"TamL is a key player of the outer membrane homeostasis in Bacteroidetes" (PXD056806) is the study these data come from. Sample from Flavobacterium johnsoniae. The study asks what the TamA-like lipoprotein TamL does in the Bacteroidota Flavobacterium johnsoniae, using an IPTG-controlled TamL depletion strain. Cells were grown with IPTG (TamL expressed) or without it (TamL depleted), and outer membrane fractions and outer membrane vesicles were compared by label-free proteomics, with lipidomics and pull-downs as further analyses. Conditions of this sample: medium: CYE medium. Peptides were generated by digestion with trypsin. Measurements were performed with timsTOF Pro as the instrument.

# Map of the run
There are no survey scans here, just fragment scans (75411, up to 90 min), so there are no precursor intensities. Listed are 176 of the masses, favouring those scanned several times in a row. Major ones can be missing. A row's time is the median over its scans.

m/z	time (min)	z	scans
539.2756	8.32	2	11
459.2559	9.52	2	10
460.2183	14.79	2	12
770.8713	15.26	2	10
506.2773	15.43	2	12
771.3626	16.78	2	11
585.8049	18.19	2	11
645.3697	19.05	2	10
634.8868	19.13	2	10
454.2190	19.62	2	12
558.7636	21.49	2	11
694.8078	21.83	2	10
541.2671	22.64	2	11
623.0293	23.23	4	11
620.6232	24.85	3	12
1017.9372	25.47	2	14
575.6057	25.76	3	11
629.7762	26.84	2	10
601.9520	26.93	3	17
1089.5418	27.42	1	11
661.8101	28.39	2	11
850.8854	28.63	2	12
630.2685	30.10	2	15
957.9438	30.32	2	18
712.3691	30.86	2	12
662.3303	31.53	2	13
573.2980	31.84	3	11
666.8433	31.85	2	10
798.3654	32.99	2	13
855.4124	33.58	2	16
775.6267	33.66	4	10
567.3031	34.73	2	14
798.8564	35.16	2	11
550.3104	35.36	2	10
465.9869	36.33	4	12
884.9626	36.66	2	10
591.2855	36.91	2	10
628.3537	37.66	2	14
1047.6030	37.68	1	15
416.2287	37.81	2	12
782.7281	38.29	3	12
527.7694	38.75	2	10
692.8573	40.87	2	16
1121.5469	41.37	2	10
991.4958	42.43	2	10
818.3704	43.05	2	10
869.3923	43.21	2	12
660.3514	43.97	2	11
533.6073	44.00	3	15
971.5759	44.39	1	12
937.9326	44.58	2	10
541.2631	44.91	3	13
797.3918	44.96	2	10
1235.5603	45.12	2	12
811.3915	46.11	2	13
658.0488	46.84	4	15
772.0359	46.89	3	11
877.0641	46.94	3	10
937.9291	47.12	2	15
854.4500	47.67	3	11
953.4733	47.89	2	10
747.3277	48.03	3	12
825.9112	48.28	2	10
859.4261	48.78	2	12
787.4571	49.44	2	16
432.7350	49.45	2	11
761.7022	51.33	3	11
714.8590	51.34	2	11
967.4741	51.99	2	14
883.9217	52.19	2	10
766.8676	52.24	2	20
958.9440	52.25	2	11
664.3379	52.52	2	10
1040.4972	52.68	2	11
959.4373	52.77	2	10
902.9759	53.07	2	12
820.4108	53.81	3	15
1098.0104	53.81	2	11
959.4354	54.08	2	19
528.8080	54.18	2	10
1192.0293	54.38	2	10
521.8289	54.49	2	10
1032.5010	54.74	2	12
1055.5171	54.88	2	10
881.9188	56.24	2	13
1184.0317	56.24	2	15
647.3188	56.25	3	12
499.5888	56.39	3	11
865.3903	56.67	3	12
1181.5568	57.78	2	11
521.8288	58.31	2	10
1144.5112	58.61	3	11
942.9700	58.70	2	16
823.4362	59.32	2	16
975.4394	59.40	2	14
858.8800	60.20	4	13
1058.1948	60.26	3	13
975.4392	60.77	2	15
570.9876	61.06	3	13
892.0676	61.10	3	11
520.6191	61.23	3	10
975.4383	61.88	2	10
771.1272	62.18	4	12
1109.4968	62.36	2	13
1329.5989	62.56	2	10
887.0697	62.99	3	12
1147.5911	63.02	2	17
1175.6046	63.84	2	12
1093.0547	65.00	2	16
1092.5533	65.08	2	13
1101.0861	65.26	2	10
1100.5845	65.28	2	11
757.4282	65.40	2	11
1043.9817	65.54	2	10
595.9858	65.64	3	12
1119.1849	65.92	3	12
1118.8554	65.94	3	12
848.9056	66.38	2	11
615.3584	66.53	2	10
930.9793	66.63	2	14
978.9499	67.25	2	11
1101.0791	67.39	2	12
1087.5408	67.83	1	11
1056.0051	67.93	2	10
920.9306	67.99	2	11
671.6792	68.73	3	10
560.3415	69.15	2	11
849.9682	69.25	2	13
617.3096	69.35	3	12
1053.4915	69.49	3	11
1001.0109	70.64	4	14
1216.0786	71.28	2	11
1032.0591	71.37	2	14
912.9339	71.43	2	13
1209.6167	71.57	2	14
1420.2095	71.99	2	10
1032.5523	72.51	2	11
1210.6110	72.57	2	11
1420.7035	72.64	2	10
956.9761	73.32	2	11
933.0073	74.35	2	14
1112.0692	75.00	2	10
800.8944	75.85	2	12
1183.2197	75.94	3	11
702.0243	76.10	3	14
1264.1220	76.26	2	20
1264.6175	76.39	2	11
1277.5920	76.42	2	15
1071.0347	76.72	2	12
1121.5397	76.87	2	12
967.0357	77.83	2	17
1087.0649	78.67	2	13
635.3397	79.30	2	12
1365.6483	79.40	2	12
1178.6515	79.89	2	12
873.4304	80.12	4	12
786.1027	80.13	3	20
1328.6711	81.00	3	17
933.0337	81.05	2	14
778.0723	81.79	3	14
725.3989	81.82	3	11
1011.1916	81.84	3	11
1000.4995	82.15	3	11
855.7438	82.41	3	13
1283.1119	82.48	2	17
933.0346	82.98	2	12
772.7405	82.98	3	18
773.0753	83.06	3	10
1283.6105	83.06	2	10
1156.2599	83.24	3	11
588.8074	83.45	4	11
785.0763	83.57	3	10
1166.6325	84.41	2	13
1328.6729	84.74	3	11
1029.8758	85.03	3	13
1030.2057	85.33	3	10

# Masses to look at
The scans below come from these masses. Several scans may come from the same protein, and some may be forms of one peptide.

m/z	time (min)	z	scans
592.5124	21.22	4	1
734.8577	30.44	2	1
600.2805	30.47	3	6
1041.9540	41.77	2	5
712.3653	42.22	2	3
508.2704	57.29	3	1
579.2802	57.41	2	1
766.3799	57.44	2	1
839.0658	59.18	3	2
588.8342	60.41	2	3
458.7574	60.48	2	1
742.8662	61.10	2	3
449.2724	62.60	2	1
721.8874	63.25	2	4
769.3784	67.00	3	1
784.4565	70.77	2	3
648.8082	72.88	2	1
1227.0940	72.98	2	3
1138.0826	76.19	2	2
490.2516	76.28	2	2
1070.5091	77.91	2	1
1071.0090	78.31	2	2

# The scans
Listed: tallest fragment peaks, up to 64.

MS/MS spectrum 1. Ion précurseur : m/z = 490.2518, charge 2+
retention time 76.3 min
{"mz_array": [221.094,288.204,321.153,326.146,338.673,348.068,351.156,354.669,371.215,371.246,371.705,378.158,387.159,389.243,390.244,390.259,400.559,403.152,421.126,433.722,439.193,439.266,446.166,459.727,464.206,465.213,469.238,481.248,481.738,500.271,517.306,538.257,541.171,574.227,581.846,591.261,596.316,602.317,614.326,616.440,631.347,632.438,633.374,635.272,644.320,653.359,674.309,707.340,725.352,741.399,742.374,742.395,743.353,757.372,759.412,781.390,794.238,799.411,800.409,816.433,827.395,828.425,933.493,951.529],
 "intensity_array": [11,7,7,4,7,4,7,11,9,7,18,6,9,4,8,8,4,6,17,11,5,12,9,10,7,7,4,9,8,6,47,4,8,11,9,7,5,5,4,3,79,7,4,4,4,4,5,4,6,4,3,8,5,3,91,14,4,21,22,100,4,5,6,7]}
Ions assigned: [(288.204, "y(2) +IR"), (389.243, "y(3) +T"), (517.306, "y(4) +Q"), (631.347, "y(5) +N"), (759.412, "y(6) +Q"), (816.433, "y(7) +G"), (221.094, "b(2) +YG"), (591.261, "b(5) +QNQ"), (371.246, "y(3)-H2O"), (614.326, "y(5)-NH3"), (741.399, "y(6)-H2O"), (742.374, "y(6)-NH3"), (799.411, "y(7)-NH3"), (446.166, "b(4)-NH3"), (574.227, "b(5)-NH3"), (321.153, "a(3)"), (481.248, "precursor-H2O++"), (481.738, "precursor-NH3++")]
Peptide call: YGQNQTIR
Match probability: 0.99
Next best: none close
Protein: TonB-dependent receptor, plug (Fjoh_0928, A5FLE9)

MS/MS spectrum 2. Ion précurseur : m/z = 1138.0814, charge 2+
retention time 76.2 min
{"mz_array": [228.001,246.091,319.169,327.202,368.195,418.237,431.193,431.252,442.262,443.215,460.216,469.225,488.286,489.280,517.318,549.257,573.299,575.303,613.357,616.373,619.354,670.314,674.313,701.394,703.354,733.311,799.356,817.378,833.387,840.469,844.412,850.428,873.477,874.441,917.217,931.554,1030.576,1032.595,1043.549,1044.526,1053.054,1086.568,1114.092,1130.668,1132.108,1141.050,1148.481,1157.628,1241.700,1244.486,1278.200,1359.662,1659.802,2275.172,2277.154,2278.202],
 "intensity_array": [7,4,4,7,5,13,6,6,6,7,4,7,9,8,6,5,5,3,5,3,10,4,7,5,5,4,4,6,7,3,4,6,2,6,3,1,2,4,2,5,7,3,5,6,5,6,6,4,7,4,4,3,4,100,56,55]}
Ions assigned: [(319.169, "y(3) +GSR"), (418.237, "y(4) +V"), (517.318, "y(5) +V"), (616.373, "y(6) +V"), (1030.576, "y(10)"), (246.091, "b(2) +MN"), (460.216, "b(4) +IT"), (573.299, "b(5) +L"), (817.378, "b(7) +DE"), (1659.802, "b(16)"), (670.314, "b(6)-H2O"), (799.356, "b(7)-H2O")]
Peptide call: MNITLDESGGQVLSDVVVVGSR
Match probability: 0.90
Next best: none close
Protein: Iron complex outermembrane recepter protein (SAMN05444388_105210, A0A1M5P2F0)

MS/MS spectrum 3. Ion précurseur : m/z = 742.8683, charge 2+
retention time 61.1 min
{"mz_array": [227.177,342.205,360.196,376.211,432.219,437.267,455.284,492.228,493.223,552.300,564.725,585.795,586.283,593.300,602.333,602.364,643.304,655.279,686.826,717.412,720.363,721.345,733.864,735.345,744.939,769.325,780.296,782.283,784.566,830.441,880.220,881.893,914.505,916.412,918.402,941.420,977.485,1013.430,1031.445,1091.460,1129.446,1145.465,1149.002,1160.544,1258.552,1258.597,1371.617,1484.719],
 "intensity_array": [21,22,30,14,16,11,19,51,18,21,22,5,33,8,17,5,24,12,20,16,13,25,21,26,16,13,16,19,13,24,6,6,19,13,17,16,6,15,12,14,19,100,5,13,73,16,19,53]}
Ions assigned: [(492.228, "y(4)"), (655.279, "y(5) +Y"), (769.325, "y(6) +N"), (916.412, "y(7) +F"), (1145.465, "y(9) +DN"), (1258.552, "y(10) +I"), (1371.617, "y(11) +L"), (227.177, "b(2) +IL"), (455.284, "b(4) +ID"), (830.441, "b(7) +NFN"), (1013.430, "y(8)-NH3"), (564.725, "y(9)-NH3++"), (437.267, "b(4)-H2O"), (552.300, "b(5)-NH3"), (733.864, "precursor-H2O++"), (1484.719, "precursor")]
Peptide call: ILIDNFNYEDTK
Match probability: 0.99
Next best: none close
Protein: Probable nicotinate-nucleotide pyrophosphorylase [carboxylating] (SAMN05444388_10488, A0A1M5M8Y1)

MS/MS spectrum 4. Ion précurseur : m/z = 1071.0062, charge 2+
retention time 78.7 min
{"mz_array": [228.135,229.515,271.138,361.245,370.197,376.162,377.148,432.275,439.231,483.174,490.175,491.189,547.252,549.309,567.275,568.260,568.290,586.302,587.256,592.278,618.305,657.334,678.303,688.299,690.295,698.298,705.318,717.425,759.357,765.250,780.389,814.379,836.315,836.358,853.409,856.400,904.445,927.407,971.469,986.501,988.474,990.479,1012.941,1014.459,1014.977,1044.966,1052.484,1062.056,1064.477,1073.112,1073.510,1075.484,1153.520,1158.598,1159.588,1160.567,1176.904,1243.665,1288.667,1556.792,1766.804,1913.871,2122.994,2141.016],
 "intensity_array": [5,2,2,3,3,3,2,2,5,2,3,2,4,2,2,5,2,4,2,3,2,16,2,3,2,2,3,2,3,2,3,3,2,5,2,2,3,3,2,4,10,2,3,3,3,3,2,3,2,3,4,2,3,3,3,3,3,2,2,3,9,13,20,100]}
Ions assigned: [(439.231, "y(3) +YTR"), (586.302, "y(4) +F"), (657.334, "y(5) +A"), (988.474, "y(8) +ETT"), (1766.804, "y(16)"), (1913.871, "y(17) +F"), (1014.459, "y(18)++ +N"), (228.135, "b(2) +IN"), (547.252, "b(5) +FGN[+0.9840]"), (705.318, "b(7) +GT"), (1153.520, "b(11)"), (568.290, "y(4)-H2O"), (688.299, "b(7)-NH3"), (377.148, "int(FGN[+0.9840]G)")]
Peptide call: INFGN[+0.9840]GTFMGIETTAFYTR
Match probability: 0.95
Next best: none close
Protein: TonB-dependent receptor, plug (Fjoh_0928, A5FLE9)

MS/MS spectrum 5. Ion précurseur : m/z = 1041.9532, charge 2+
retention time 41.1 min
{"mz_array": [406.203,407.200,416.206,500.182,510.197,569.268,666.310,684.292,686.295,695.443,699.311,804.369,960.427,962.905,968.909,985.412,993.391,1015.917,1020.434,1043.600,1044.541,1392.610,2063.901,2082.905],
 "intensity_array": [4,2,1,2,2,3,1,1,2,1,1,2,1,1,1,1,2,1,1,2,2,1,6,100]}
Ions assigned: none
Peptide call: no confident match

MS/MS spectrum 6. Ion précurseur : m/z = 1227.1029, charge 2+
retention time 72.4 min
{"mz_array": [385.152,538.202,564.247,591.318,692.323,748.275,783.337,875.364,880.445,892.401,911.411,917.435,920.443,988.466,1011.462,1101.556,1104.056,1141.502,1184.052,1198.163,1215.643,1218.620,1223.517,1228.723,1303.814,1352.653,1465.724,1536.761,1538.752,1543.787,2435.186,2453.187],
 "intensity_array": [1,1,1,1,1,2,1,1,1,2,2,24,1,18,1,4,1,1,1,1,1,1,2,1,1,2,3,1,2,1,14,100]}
Ions assigned: [(591.318, "y(5)"), (917.435, "y(8) +PND"), (988.466, "y(9) +A"), (1101.556, "y(10) +L"), (1543.787, "y(14)"), (1011.462, "b(10)"), (1352.653, "b(13) +EVL"), (1465.724, "b(14) +L"), (1536.761, "b(15) +A"), (892.401, "b(9)-H2O"), (2453.187, "precursor")]
Peptide call: FTNFNASGATEVLLAPNDSEVTR
Match probability: 0.90
Next best: none close
Protein: Iron complex outermembrane recepter protein (SAMN05444388_105210, A0A1M5P2F0)

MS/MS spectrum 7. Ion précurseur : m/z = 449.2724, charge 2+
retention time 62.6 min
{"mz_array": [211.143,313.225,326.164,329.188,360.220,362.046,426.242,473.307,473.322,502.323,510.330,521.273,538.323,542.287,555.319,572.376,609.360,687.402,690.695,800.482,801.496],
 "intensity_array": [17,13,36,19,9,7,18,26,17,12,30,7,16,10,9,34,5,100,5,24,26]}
Ions assigned: [(360.220, "y(3) +NVK"), (473.307, "y(4) +I"), (572.376, "y(5) +V"), (687.402, "y(6) +D"), (800.482, "y(7) +I"), (211.143, "b(2) +PI"), (538.323, "b(5) +DVI"), (510.330, "a(5)")]
Peptide call: PIDVINVK
Match probability: 0.99
Next best: none close
Protein: Iron complex outermembrane recepter protein (SAMN05444388_105210, A0A1M5P2F0)

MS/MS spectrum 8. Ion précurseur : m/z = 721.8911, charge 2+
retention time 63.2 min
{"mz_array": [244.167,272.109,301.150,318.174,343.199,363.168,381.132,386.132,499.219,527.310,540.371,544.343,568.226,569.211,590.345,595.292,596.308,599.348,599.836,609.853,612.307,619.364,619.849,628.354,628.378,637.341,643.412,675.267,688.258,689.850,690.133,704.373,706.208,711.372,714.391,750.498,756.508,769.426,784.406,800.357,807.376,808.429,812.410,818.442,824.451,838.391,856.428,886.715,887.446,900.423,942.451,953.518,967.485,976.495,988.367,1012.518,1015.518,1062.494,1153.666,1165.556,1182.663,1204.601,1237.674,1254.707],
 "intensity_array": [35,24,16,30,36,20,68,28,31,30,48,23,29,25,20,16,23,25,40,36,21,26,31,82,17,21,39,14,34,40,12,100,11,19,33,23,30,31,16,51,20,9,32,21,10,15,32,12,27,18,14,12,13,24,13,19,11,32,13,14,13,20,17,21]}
Ions assigned: [(318.174, "y(3) +NGK"), (544.343, "y(5) +LI"), (643.412, "y(6) +V"), (756.508, "y(7) +L"), (599.348, "y(11)++"), (1254.707, "y(12) +G"), (800.357, "b(8)"), (1012.518, "b(10) +VL"), (301.150, "y(3)-NH3"), (527.310, "y(5)-NH3"), (590.345, "y(11)-H2O++"), (1237.674, "y(12)-NH3"), (568.226, "b(6)-H2O"), (569.211, "b(6)-NH3"), (343.199, "int(QTL)")]
Peptide call: GMGPDQTLVLINGK
Match probability: 0.99
Next best: none close
Protein: Iron complex outermembrane recepter protein (SAMN05444388_105210, A0A1M5P2F0)

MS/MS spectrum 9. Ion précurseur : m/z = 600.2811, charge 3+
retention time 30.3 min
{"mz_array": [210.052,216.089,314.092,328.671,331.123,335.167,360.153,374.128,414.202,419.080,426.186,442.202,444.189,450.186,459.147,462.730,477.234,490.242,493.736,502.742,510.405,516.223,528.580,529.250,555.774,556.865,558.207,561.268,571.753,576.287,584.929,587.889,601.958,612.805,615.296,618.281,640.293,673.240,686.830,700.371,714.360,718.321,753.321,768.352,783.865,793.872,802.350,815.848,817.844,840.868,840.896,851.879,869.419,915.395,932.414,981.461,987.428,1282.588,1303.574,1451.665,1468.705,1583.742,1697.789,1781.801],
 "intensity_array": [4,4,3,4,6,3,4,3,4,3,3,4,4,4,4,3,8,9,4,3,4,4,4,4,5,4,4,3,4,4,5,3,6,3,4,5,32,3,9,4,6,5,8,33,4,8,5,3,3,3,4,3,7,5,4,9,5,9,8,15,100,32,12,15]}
Ions assigned: [(477.234, "y(5)"), (640.293, "y(6) +Y"), (768.352, "y(7) +Q"), (981.461, "y(9) +NV"), (612.805, "y(11)++ +DK"), (1468.705, "y(13) +PF"), (490.242, "y(13)+++"), (1583.742, "y(14) +D"), (528.580, "y(14)+++"), (1697.789, "y(15) +N"), (331.123, "b(3) +TND"), (932.414, "b(8)"), (1451.665, "y(13)-NH3"), (783.865, "y(14)-NH3++"), (840.868, "y(15)-NH3++"), (673.240, "b(6)-NH3"), (915.395, "b(8)-NH3"), (571.753, "b(10)-NH3++"), (817.844, "b(15)-H2O++"), (360.153, "int(DPF)")]
Peptide call: TNDPFDKNVQYDSAGK
Match probability: 0.99
Next best: none close
Protein: TonB-dependent receptor, plug (Fjoh_0928, A5FLE9)

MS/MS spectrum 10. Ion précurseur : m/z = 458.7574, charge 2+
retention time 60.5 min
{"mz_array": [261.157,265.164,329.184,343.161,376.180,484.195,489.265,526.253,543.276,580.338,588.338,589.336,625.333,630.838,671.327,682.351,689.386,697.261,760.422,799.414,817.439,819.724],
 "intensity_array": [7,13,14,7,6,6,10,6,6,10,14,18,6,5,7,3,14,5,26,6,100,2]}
Ions assigned: [(261.157, "y(2) +NK"), (376.180, "y(3) +D"), (489.265, "y(4) +L"), (588.338, "y(5) +V"), (689.386, "y(6) +T"), (760.422, "y(7) +A"), (817.439, "y(8) +G"), (329.184, "b(4)"), (343.161, "int(LDN)")]
Peptide call: VGATVLDNK
Match probability: 0.99
Next best: none close
Protein: TonB-dependent receptor, plug (Fjoh_0928, A5FLE9)

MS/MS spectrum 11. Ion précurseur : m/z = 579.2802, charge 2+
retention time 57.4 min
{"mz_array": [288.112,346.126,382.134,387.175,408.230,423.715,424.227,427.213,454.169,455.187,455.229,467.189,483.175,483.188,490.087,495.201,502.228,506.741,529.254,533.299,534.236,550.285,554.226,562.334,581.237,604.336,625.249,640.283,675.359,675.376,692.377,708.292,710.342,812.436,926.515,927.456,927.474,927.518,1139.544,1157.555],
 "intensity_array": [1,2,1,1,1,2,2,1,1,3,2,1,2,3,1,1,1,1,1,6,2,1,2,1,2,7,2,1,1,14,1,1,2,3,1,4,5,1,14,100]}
Ions assigned: [(533.299, "y(5)"), (604.336, "y(6) +A"), (675.376, "y(7) +A"), (812.436, "y(8) +H"), (927.456, "y(9) +D"), (346.126, "b(3) +TED"), (483.188, "b(4) +H"), (554.226, "b(5) +A"), (625.249, "b(6) +A"), (455.229, "y(9)-H2O++"), (455.187, "a(4)"), (1157.555, "precursor"), (382.134, "int(EDH)")]
Peptide call: TEDHAALTGSR
Match probability: 0.99
Next best: none close
Protein: TonB-dependent receptor, plug (Fjoh_0928, A5FLE9)

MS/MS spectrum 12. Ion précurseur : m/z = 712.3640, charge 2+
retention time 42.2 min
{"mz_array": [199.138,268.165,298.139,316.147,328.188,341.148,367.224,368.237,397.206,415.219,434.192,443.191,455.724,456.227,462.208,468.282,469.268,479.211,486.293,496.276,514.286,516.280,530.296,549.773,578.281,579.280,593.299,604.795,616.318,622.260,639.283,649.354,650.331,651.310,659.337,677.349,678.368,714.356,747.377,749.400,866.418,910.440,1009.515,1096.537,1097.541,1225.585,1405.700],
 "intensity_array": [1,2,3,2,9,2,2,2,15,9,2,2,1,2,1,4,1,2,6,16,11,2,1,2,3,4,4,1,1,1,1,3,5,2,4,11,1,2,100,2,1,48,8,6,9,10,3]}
Ions assigned: [(593.299, "y(5)"), (650.331, "y(6) +G"), (747.377, "y(7) +P"), (910.440, "y(8) +Y"), (455.724, "y(8)++"), (1009.515, "y(9) +V"), (1096.537, "y(10) +S"), (1225.585, "y(11) +E"), (328.188, "b(3) +VVE"), (415.219, "b(4) +S"), (514.286, "b(5) +V"), (677.349, "b(6) +Y"), (397.206, "b(4)-H2O"), (496.276, "b(5)-H2O"), (659.337, "b(6)-H2O"), (486.293, "a(5)"), (649.354, "a(6)"), (479.211, "int(ESVY)")]
Peptide call: VVESVYPGGYTPR
Match probability: 0.99
Next best: none close
Protein: Iron complex outermembrane recepter protein (SAMN05444388_105210, A0A1M5P2F0)

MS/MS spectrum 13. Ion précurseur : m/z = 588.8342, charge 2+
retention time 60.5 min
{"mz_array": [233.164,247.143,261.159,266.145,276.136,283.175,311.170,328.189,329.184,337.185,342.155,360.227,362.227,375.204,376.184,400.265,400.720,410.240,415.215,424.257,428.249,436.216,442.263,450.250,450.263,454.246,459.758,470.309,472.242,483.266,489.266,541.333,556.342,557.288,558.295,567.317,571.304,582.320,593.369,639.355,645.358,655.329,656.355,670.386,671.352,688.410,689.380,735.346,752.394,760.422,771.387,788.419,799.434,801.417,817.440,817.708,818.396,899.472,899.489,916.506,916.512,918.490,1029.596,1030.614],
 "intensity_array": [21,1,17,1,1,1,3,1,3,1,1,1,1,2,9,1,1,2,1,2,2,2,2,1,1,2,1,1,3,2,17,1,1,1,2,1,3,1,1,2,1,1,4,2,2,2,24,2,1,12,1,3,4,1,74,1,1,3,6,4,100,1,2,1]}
Compared with scan 10, the neutral mass is about 260.15 Da heavier. Recurring here: that scan's y(3), y(4), y(6), y(7) and y(8).
Ions assigned: [(376.184, "y(3) +DNK"), (489.266, "y(4) +L"), (689.380, "y(6) +TV"), (760.422, "y(7) +A"), (817.440, "y(8) +G"), (1029.596, "y(10) +IV"), (261.159, "b(2) +FI"), (360.227, "b(3) +V"), (688.410, "b(7)"), (916.512, "b(9) +LD"), (472.242, "y(4)-NH3"), (571.304, "y(5)-NH3"), (799.434, "y(8)-H2O"), (899.489, "y(9)-NH3"), (450.250, "y(9)-NH3++"), (670.386, "b(7)-H2O"), (233.164, "a(2)"), (328.189, "int(VLD)"), (329.184, "int(VGAT)")]
Peptide call: FIVGATVLDNK
Match probability: 0.99
Next best: none close
Protein: TonB-dependent receptor, plug (Fjoh_0928, A5FLE9)

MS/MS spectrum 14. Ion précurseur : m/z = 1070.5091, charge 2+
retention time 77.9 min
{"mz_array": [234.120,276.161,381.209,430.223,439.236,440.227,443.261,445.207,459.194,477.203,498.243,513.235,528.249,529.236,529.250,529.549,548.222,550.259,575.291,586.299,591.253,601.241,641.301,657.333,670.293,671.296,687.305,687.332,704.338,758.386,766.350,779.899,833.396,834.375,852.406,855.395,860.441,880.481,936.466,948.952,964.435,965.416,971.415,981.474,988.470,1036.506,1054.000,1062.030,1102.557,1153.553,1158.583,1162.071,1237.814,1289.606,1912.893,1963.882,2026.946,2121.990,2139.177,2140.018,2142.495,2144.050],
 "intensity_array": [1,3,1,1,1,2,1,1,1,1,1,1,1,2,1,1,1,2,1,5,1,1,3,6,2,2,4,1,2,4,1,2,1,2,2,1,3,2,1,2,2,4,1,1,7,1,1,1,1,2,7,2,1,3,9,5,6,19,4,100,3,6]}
Against scan 4, this peptide measures about 0.99 Da lighter. Recurring here: that scan's y(3), y(4), y(5) and y(8). Shifted by that mass: that scan's b(7) to 704.338, y(17) to 1912.893.
Ions assigned: [(439.236, "y(3) +YTR"), (586.299, "y(4) +F"), (657.333, "y(5) +A"), (758.386, "y(6) +T"), (988.470, "y(8) +ET"), (1158.583, "y(10) +GI"), (1289.606, "y(11) +M"), (1912.893, "y(17)"), (2026.946, "y(18) +N"), (704.338, "b(7)"), (528.249, "b(5)-H2O"), (529.236, "b(5)-NH3"), (687.305, "b(7)-NH3"), (833.396, "b(8)-H2O"), (834.375, "b(8)-NH3"), (964.435, "b(9)-H2O"), (965.416, "b(9)-NH3"), (2140.018, "precursor")]
Peptide call: INFGNGTFMGIETTAFYTR
Match probability: 0.99
Next best: none close
Protein: TonB-dependent receptor, plug (Fjoh_0928, A5FLE9)

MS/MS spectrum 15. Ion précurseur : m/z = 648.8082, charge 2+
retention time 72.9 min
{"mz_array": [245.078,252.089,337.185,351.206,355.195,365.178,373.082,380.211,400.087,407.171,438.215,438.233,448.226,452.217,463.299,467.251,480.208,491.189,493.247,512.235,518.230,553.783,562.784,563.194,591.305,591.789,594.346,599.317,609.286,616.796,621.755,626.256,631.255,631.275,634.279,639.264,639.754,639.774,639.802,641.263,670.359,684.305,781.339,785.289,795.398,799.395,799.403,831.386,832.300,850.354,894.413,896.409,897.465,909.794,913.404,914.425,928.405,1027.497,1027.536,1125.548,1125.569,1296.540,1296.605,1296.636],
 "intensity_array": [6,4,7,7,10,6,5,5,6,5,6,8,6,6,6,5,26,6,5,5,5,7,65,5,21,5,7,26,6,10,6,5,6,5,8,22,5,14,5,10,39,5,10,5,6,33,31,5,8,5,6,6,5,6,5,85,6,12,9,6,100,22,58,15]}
Ions assigned: [(351.206, "y(3) +FGK"), (599.317, "y(5) +TF"), (670.359, "y(6) +A"), (799.395, "y(7) +E"), (914.425, "y(8) +D"), (1027.497, "y(9) +L"), (562.784, "y(10)++ +P"), (591.305, "y(11)++ +G"), (896.409, "y(8)-H2O"), (553.783, "y(10)-H2O++"), (365.178, "b(4)-H2O"), (480.208, "b(5)-H2O"), (781.339, "b(8)-H2O"), (928.405, "b(9)-H2O"), (639.802, "precursor-H2O++"), (1296.605, "precursor"), (245.078, "int(DE)")]
Peptide call: N[+0.9840]GPLDEATFFGK
Match probability: 0.98
Next best: none close
Protein: Iron complex outermembrane recepter protein (SAMN05444388_105210, A0A1M5P2F0)

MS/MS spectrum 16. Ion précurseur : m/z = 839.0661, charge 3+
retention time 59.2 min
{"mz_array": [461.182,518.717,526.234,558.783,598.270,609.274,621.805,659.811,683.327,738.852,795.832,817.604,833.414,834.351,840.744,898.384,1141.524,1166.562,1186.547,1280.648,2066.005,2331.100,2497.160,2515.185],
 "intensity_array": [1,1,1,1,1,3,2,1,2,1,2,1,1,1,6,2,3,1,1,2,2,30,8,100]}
Ions assigned: [(1280.648, "y(11)"), (2331.100, "y(21)"), (598.270, "b(5)"), (898.384, "b(9)"), (738.852, "b(14)++"), (1141.524, "b(21)++"), (609.274, "b(12)-H2O++"), (2515.185, "precursor")]
Peptide call: SPHEFDAGGHSLLQNTTNFDISK
Match probability: 0.90
Next best: none close
Protein: Iron complex outermembrane recepter protein (SAMN05444388_105210, A0A1M5P2F0)

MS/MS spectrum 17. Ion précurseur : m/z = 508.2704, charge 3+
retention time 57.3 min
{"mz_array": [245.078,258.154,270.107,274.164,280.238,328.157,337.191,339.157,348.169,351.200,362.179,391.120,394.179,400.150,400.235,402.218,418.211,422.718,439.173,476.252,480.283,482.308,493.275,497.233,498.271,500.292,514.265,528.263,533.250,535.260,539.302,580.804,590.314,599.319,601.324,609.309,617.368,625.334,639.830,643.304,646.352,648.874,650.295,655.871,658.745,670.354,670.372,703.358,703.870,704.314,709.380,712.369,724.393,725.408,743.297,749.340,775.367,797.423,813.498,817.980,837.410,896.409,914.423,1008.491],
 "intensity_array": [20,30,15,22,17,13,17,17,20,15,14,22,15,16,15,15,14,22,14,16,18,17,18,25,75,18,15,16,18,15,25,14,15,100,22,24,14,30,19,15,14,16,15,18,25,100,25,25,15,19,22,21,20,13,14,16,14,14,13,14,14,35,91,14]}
Compared with scan 15, this peptide measures about 226.19 Da heavier. Shared peaks include scan 15's y(3), y(5), y(6) and y(8).
Ions assigned: [(351.200, "y(3) +FGK"), (498.271, "y(4) +F"), (599.319, "y(5) +T"), (670.354, "y(6) +A"), (914.423, "y(8) +DE"), (514.265, "y(9)++ +L"), (712.369, "y(13)++"), (724.393, "b(7)"), (896.409, "y(8)-H2O"), (703.358, "y(13)-H2O++"), (418.211, "b(8)-H2O++"), (1008.491, "b(10)-NH3")]
Peptide call: VKNGPLDEATFFGK
Match probability: 0.99
Next best: none close
Protein: Iron complex outermembrane recepter protein (SAMN05444388_105210, A0A1M5P2F0)

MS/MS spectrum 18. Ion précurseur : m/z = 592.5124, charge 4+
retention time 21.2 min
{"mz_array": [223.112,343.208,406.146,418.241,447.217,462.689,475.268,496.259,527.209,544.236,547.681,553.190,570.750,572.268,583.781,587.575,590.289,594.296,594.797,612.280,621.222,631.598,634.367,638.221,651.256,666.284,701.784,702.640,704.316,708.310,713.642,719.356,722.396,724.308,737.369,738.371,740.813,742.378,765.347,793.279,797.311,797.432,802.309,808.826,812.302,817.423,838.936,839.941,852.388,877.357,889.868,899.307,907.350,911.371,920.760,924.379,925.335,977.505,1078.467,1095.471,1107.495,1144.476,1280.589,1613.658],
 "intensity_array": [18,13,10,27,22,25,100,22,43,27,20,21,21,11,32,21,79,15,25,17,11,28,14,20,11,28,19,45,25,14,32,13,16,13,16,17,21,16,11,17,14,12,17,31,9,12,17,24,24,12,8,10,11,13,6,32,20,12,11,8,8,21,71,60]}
Ions assigned: [(418.241, "y(4)"), (475.268, "y(5) +G"), (590.289, "y(6) +D"), (737.369, "y(7) +F"), (852.388, "y(8) +D"), (1095.471, "y(10) +DQ"), (612.280, "y(11)++ +K"), (1280.589, "y(12) +G"), (713.642, "y(20)+++"), (666.284, "b(6)"), (924.379, "b(9) +GNS"), (462.689, "b(9)++"), (544.236, "b(10)++ +Y"), (1144.476, "b(11) +G"), (631.598, "b(17)+++"), (343.208, "y(3)-H2O"), (572.268, "y(6)-H2O"), (719.356, "y(7)-H2O"), (907.350, "b(9)-NH3"), (1613.658, "b(15)-NH3")]
Peptide call: LDQHGN[+0.9840]GNSYGKDQDFDGGSVR
Match probability: 0.90
Next best: LDQ[+0.9840]HGNGNSYGKDQDFDGGSVR (0.05)
Protein: Iron complex outermembrane recepter protein (SAMN05444388_105210, A0A1M5P2F0)

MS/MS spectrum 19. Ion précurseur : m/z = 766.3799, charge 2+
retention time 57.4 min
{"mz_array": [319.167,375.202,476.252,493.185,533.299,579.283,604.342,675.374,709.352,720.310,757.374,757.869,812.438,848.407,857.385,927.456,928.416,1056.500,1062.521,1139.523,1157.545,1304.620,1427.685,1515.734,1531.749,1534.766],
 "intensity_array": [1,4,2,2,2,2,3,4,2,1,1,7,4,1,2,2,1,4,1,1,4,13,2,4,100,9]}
Against scan 11, the neutral mass is about 374.20 Da heavier. Shared peaks include scan 11's y(5), y(6), y(7), y(8) and y(9). Moved by the same mass: scan 11's b(3) to 720.310 (b(6) here), b(4) to 857.385 (b(7) here), b(5) to 928.416 (b(8) here).
Ions assigned: [(319.167, "y(3) +GSR"), (533.299, "y(5) +LT"), (604.342, "y(6) +A"), (675.374, "y(7) +A"), (812.438, "y(8) +H"), (927.456, "y(9) +D"), (1056.500, "y(10) +E"), (1157.545, "y(11) +T"), (579.283, "y(11)++"), (1304.620, "y(12) +F"), (709.352, "y(13)++ +L"), (375.202, "b(3) +NLF"), (476.252, "b(4) +T"), (720.310, "b(6) +ED"), (857.385, "b(7) +H"), (928.416, "b(8) +A"), (1139.523, "y(11)-H2O"), (757.374, "precursor-H2O++"), (757.869, "precursor-NH3++"), (1531.749, "precursor")]
Peptide call: NLFTEDHAALTGSR
Match probability: 0.99
Next best: none close
Protein: TonB-dependent receptor, plug (Fjoh_0928, A5FLE9)

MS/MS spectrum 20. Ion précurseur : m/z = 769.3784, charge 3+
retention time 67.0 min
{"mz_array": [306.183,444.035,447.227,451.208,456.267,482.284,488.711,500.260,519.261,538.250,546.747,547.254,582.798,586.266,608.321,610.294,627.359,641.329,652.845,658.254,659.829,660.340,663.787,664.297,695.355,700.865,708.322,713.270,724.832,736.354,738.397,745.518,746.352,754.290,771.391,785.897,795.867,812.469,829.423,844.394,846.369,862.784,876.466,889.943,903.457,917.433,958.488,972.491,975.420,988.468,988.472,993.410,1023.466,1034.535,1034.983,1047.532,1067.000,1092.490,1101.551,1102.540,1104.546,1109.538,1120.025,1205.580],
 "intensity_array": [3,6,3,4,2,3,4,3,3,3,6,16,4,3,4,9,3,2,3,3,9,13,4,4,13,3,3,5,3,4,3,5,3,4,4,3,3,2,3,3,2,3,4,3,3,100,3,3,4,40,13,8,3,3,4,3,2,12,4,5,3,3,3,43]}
Compared with scan 6, the neutral mass is about 147.08 Da lighter. The peaks in common include scan 6's y(8), y(9) and y(10). Moved by the same mass: scan 6's b(13) to 1205.580 (b(12) here).
Ions assigned: [(917.433, "y(8)"), (988.468, "y(9) +A"), (1101.551, "y(10) +L"), (972.491, "y(19)++"), (1092.490, "b(11)"), (1205.580, "b(12) +L"), (846.369, "b(9)-H2O"), (975.420, "b(10)-H2O")]
Peptide call: TNFNASGATEVLLAPNDSEVTR
Match probability: 0.90
Next best: none close
Protein: Iron complex outermembrane recepter protein (SAMN05444388_105210, A0A1M5P2F0)

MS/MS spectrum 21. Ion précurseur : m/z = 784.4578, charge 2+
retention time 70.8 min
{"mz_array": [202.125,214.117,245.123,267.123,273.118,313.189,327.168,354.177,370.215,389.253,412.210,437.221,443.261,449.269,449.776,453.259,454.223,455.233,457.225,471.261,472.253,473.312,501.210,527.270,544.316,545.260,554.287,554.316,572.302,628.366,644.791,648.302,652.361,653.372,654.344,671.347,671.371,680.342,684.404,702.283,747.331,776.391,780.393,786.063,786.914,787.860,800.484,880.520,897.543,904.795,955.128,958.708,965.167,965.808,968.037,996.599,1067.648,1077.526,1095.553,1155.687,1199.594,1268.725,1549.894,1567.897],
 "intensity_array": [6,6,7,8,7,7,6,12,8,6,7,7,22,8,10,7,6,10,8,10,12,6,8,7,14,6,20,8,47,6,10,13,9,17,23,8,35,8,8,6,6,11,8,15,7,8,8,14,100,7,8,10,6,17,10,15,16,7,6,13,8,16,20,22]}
Ions assigned: [(473.312, "y(4)"), (800.484, "y(7) +IDV"), (897.543, "y(8) +P"), (449.269, "y(8)++"), (996.599, "y(9) +V"), (1067.648, "y(10) +A"), (1268.725, "y(12) +NS"), (684.404, "y(13)++ +V"), (572.302, "b(6)"), (671.371, "b(7) +V"), (880.520, "y(8)-NH3"), (554.287, "b(6)-H2O"), (653.372, "b(7)-H2O"), (654.344, "b(7)-NH3"), (1567.897, "precursor"), (214.117, "int(VN)"), (273.118, "int(NSA)"), (313.189, "int(VVN)"), (652.361, "int(PIDVIN)")]
Peptide call: TVVNSAVPIDVINVK
Match probability: 0.99
Next best: none close
Protein: Iron complex outermembrane recepter protein (SAMN05444388_105210, A0A1M5P2F0)

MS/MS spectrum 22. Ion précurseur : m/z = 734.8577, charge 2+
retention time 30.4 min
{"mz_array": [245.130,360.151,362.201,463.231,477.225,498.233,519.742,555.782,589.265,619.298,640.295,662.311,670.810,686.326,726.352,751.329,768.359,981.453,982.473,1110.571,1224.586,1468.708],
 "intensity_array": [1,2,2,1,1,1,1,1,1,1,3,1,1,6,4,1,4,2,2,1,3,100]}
Relative to scan 9, the neutral mass is about 330.12 Da lighter. The peaks in common include that scan's y(5), y(6), y(7) and y(9).
Ions assigned: [(362.201, "y(4)"), (477.225, "y(5) +D"), (640.295, "y(6) +Y"), (768.359, "y(7) +Q"), (981.453, "y(9) +NV"), (1224.586, "y(11) +DK"), (686.326, "y(12)++ +F"), (245.130, "b(2) +PF"), (360.151, "b(3) +D"), (751.329, "y(7)-NH3"), (589.265, "b(10)-NH3++"), (726.352, "precursor-NH3++")]
Peptide call: PFDKNVQYDSAGK
Match probability: 0.99
Next best: none close
Protein: TonB-dependent receptor, plug (Fjoh_0928, A5FLE9)

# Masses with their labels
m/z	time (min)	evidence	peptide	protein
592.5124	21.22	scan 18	LDQHGN[+0.9840]GNSYGKDQDFDGGSVR (site uncertain)	Iron complex outermembrane recepter protein (A0A1M5P2F0)
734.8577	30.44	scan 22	PFDKNVQYDSAGK	TonB-dependent receptor, plug (A5FLE9)
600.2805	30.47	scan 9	TNDPFDKNVQYDSAGK	TonB-dependent receptor, plug (A5FLE9)
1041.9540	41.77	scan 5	not assigned	-
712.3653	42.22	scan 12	VVESVYPGGYTPR	Iron complex outermembrane recepter protein (A0A1M5P2F0)
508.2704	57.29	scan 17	VKNGPLDEATFFGK	Iron complex outermembrane recepter protein (A0A1M5P2F0)
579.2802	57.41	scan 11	TEDHAALTGSR	TonB-dependent receptor, plug (A5FLE9)
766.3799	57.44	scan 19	NLFTEDHAALTGSR	TonB-dependent receptor, plug (A5FLE9)
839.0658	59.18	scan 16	SPHEFDAGGHSLLQNTTNFDISK	Iron complex outermembrane recepter protein (A0A1M5P2F0)
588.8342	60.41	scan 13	FIVGATVLDNK	TonB-dependent receptor, plug (A5FLE9)
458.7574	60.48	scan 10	VGATVLDNK	TonB-dependent receptor, plug (A5FLE9)
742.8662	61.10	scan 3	ILIDNFNYEDTK	Probable nicotinate-nucleotide pyrophosphorylase [carboxylating] (A0A1M5M8Y1)
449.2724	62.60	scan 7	PIDVINVK	Iron complex outermembrane recepter protein (A0A1M5P2F0)
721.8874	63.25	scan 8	GMGPDQTLVLINGK	Iron complex outermembrane recepter protein (A0A1M5P2F0)
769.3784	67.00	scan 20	TNFNASGATEVLLAPNDSEVTR	Iron complex outermembrane recepter protein (A0A1M5P2F0)
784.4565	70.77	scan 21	TVVNSAVPIDVINVK	Iron complex outermembrane recepter protein (A0A1M5P2F0)
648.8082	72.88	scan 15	N[+0.9840]GPLDEATFFGK	Iron complex outermembrane recepter protein (A0A1M5P2F0)
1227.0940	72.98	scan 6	FTNFNASGATEVLLAPNDSEVTR	Iron complex outermembrane recepter protein (A0A1M5P2F0)
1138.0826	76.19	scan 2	MNITLDESGGQVLSDVVVVGSR	Iron complex outermembrane recepter protein (A0A1M5P2F0)
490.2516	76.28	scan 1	YGQNQTIR	TonB-dependent receptor, plug (A5FLE9)
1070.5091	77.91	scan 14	INFGNGTFMGIETTAFYTR	TonB-dependent receptor, plug (A5FLE9)
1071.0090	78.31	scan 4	INFGN[+0.9840]GTFMGIETTAFYTR	TonB-dependent receptor, plug (A5FLE9)

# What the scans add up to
- Scans 1, 4, 9, 10, 11, 13, 14, 19 and 22: 8 peptides of TonB-dependent receptor, plug (Fjoh_0928, A5FLE9). These scans cover residues 489-502, 526-544, 588-598, 699-714 and 733-740 of its 750 residues.
- Scans 2, 6, 7, 8, 12, 15, 16, 17, 18, 20 and 21: 11 peptides of Iron complex outermembrane recepter protein (SAMN05444388_105210, A0A1M5P2F0). These scans cover residues 125-146, 151-165, 208-221, 315-336, 423-435, 486-508, 672-694 and 798-811 of its 928 residues.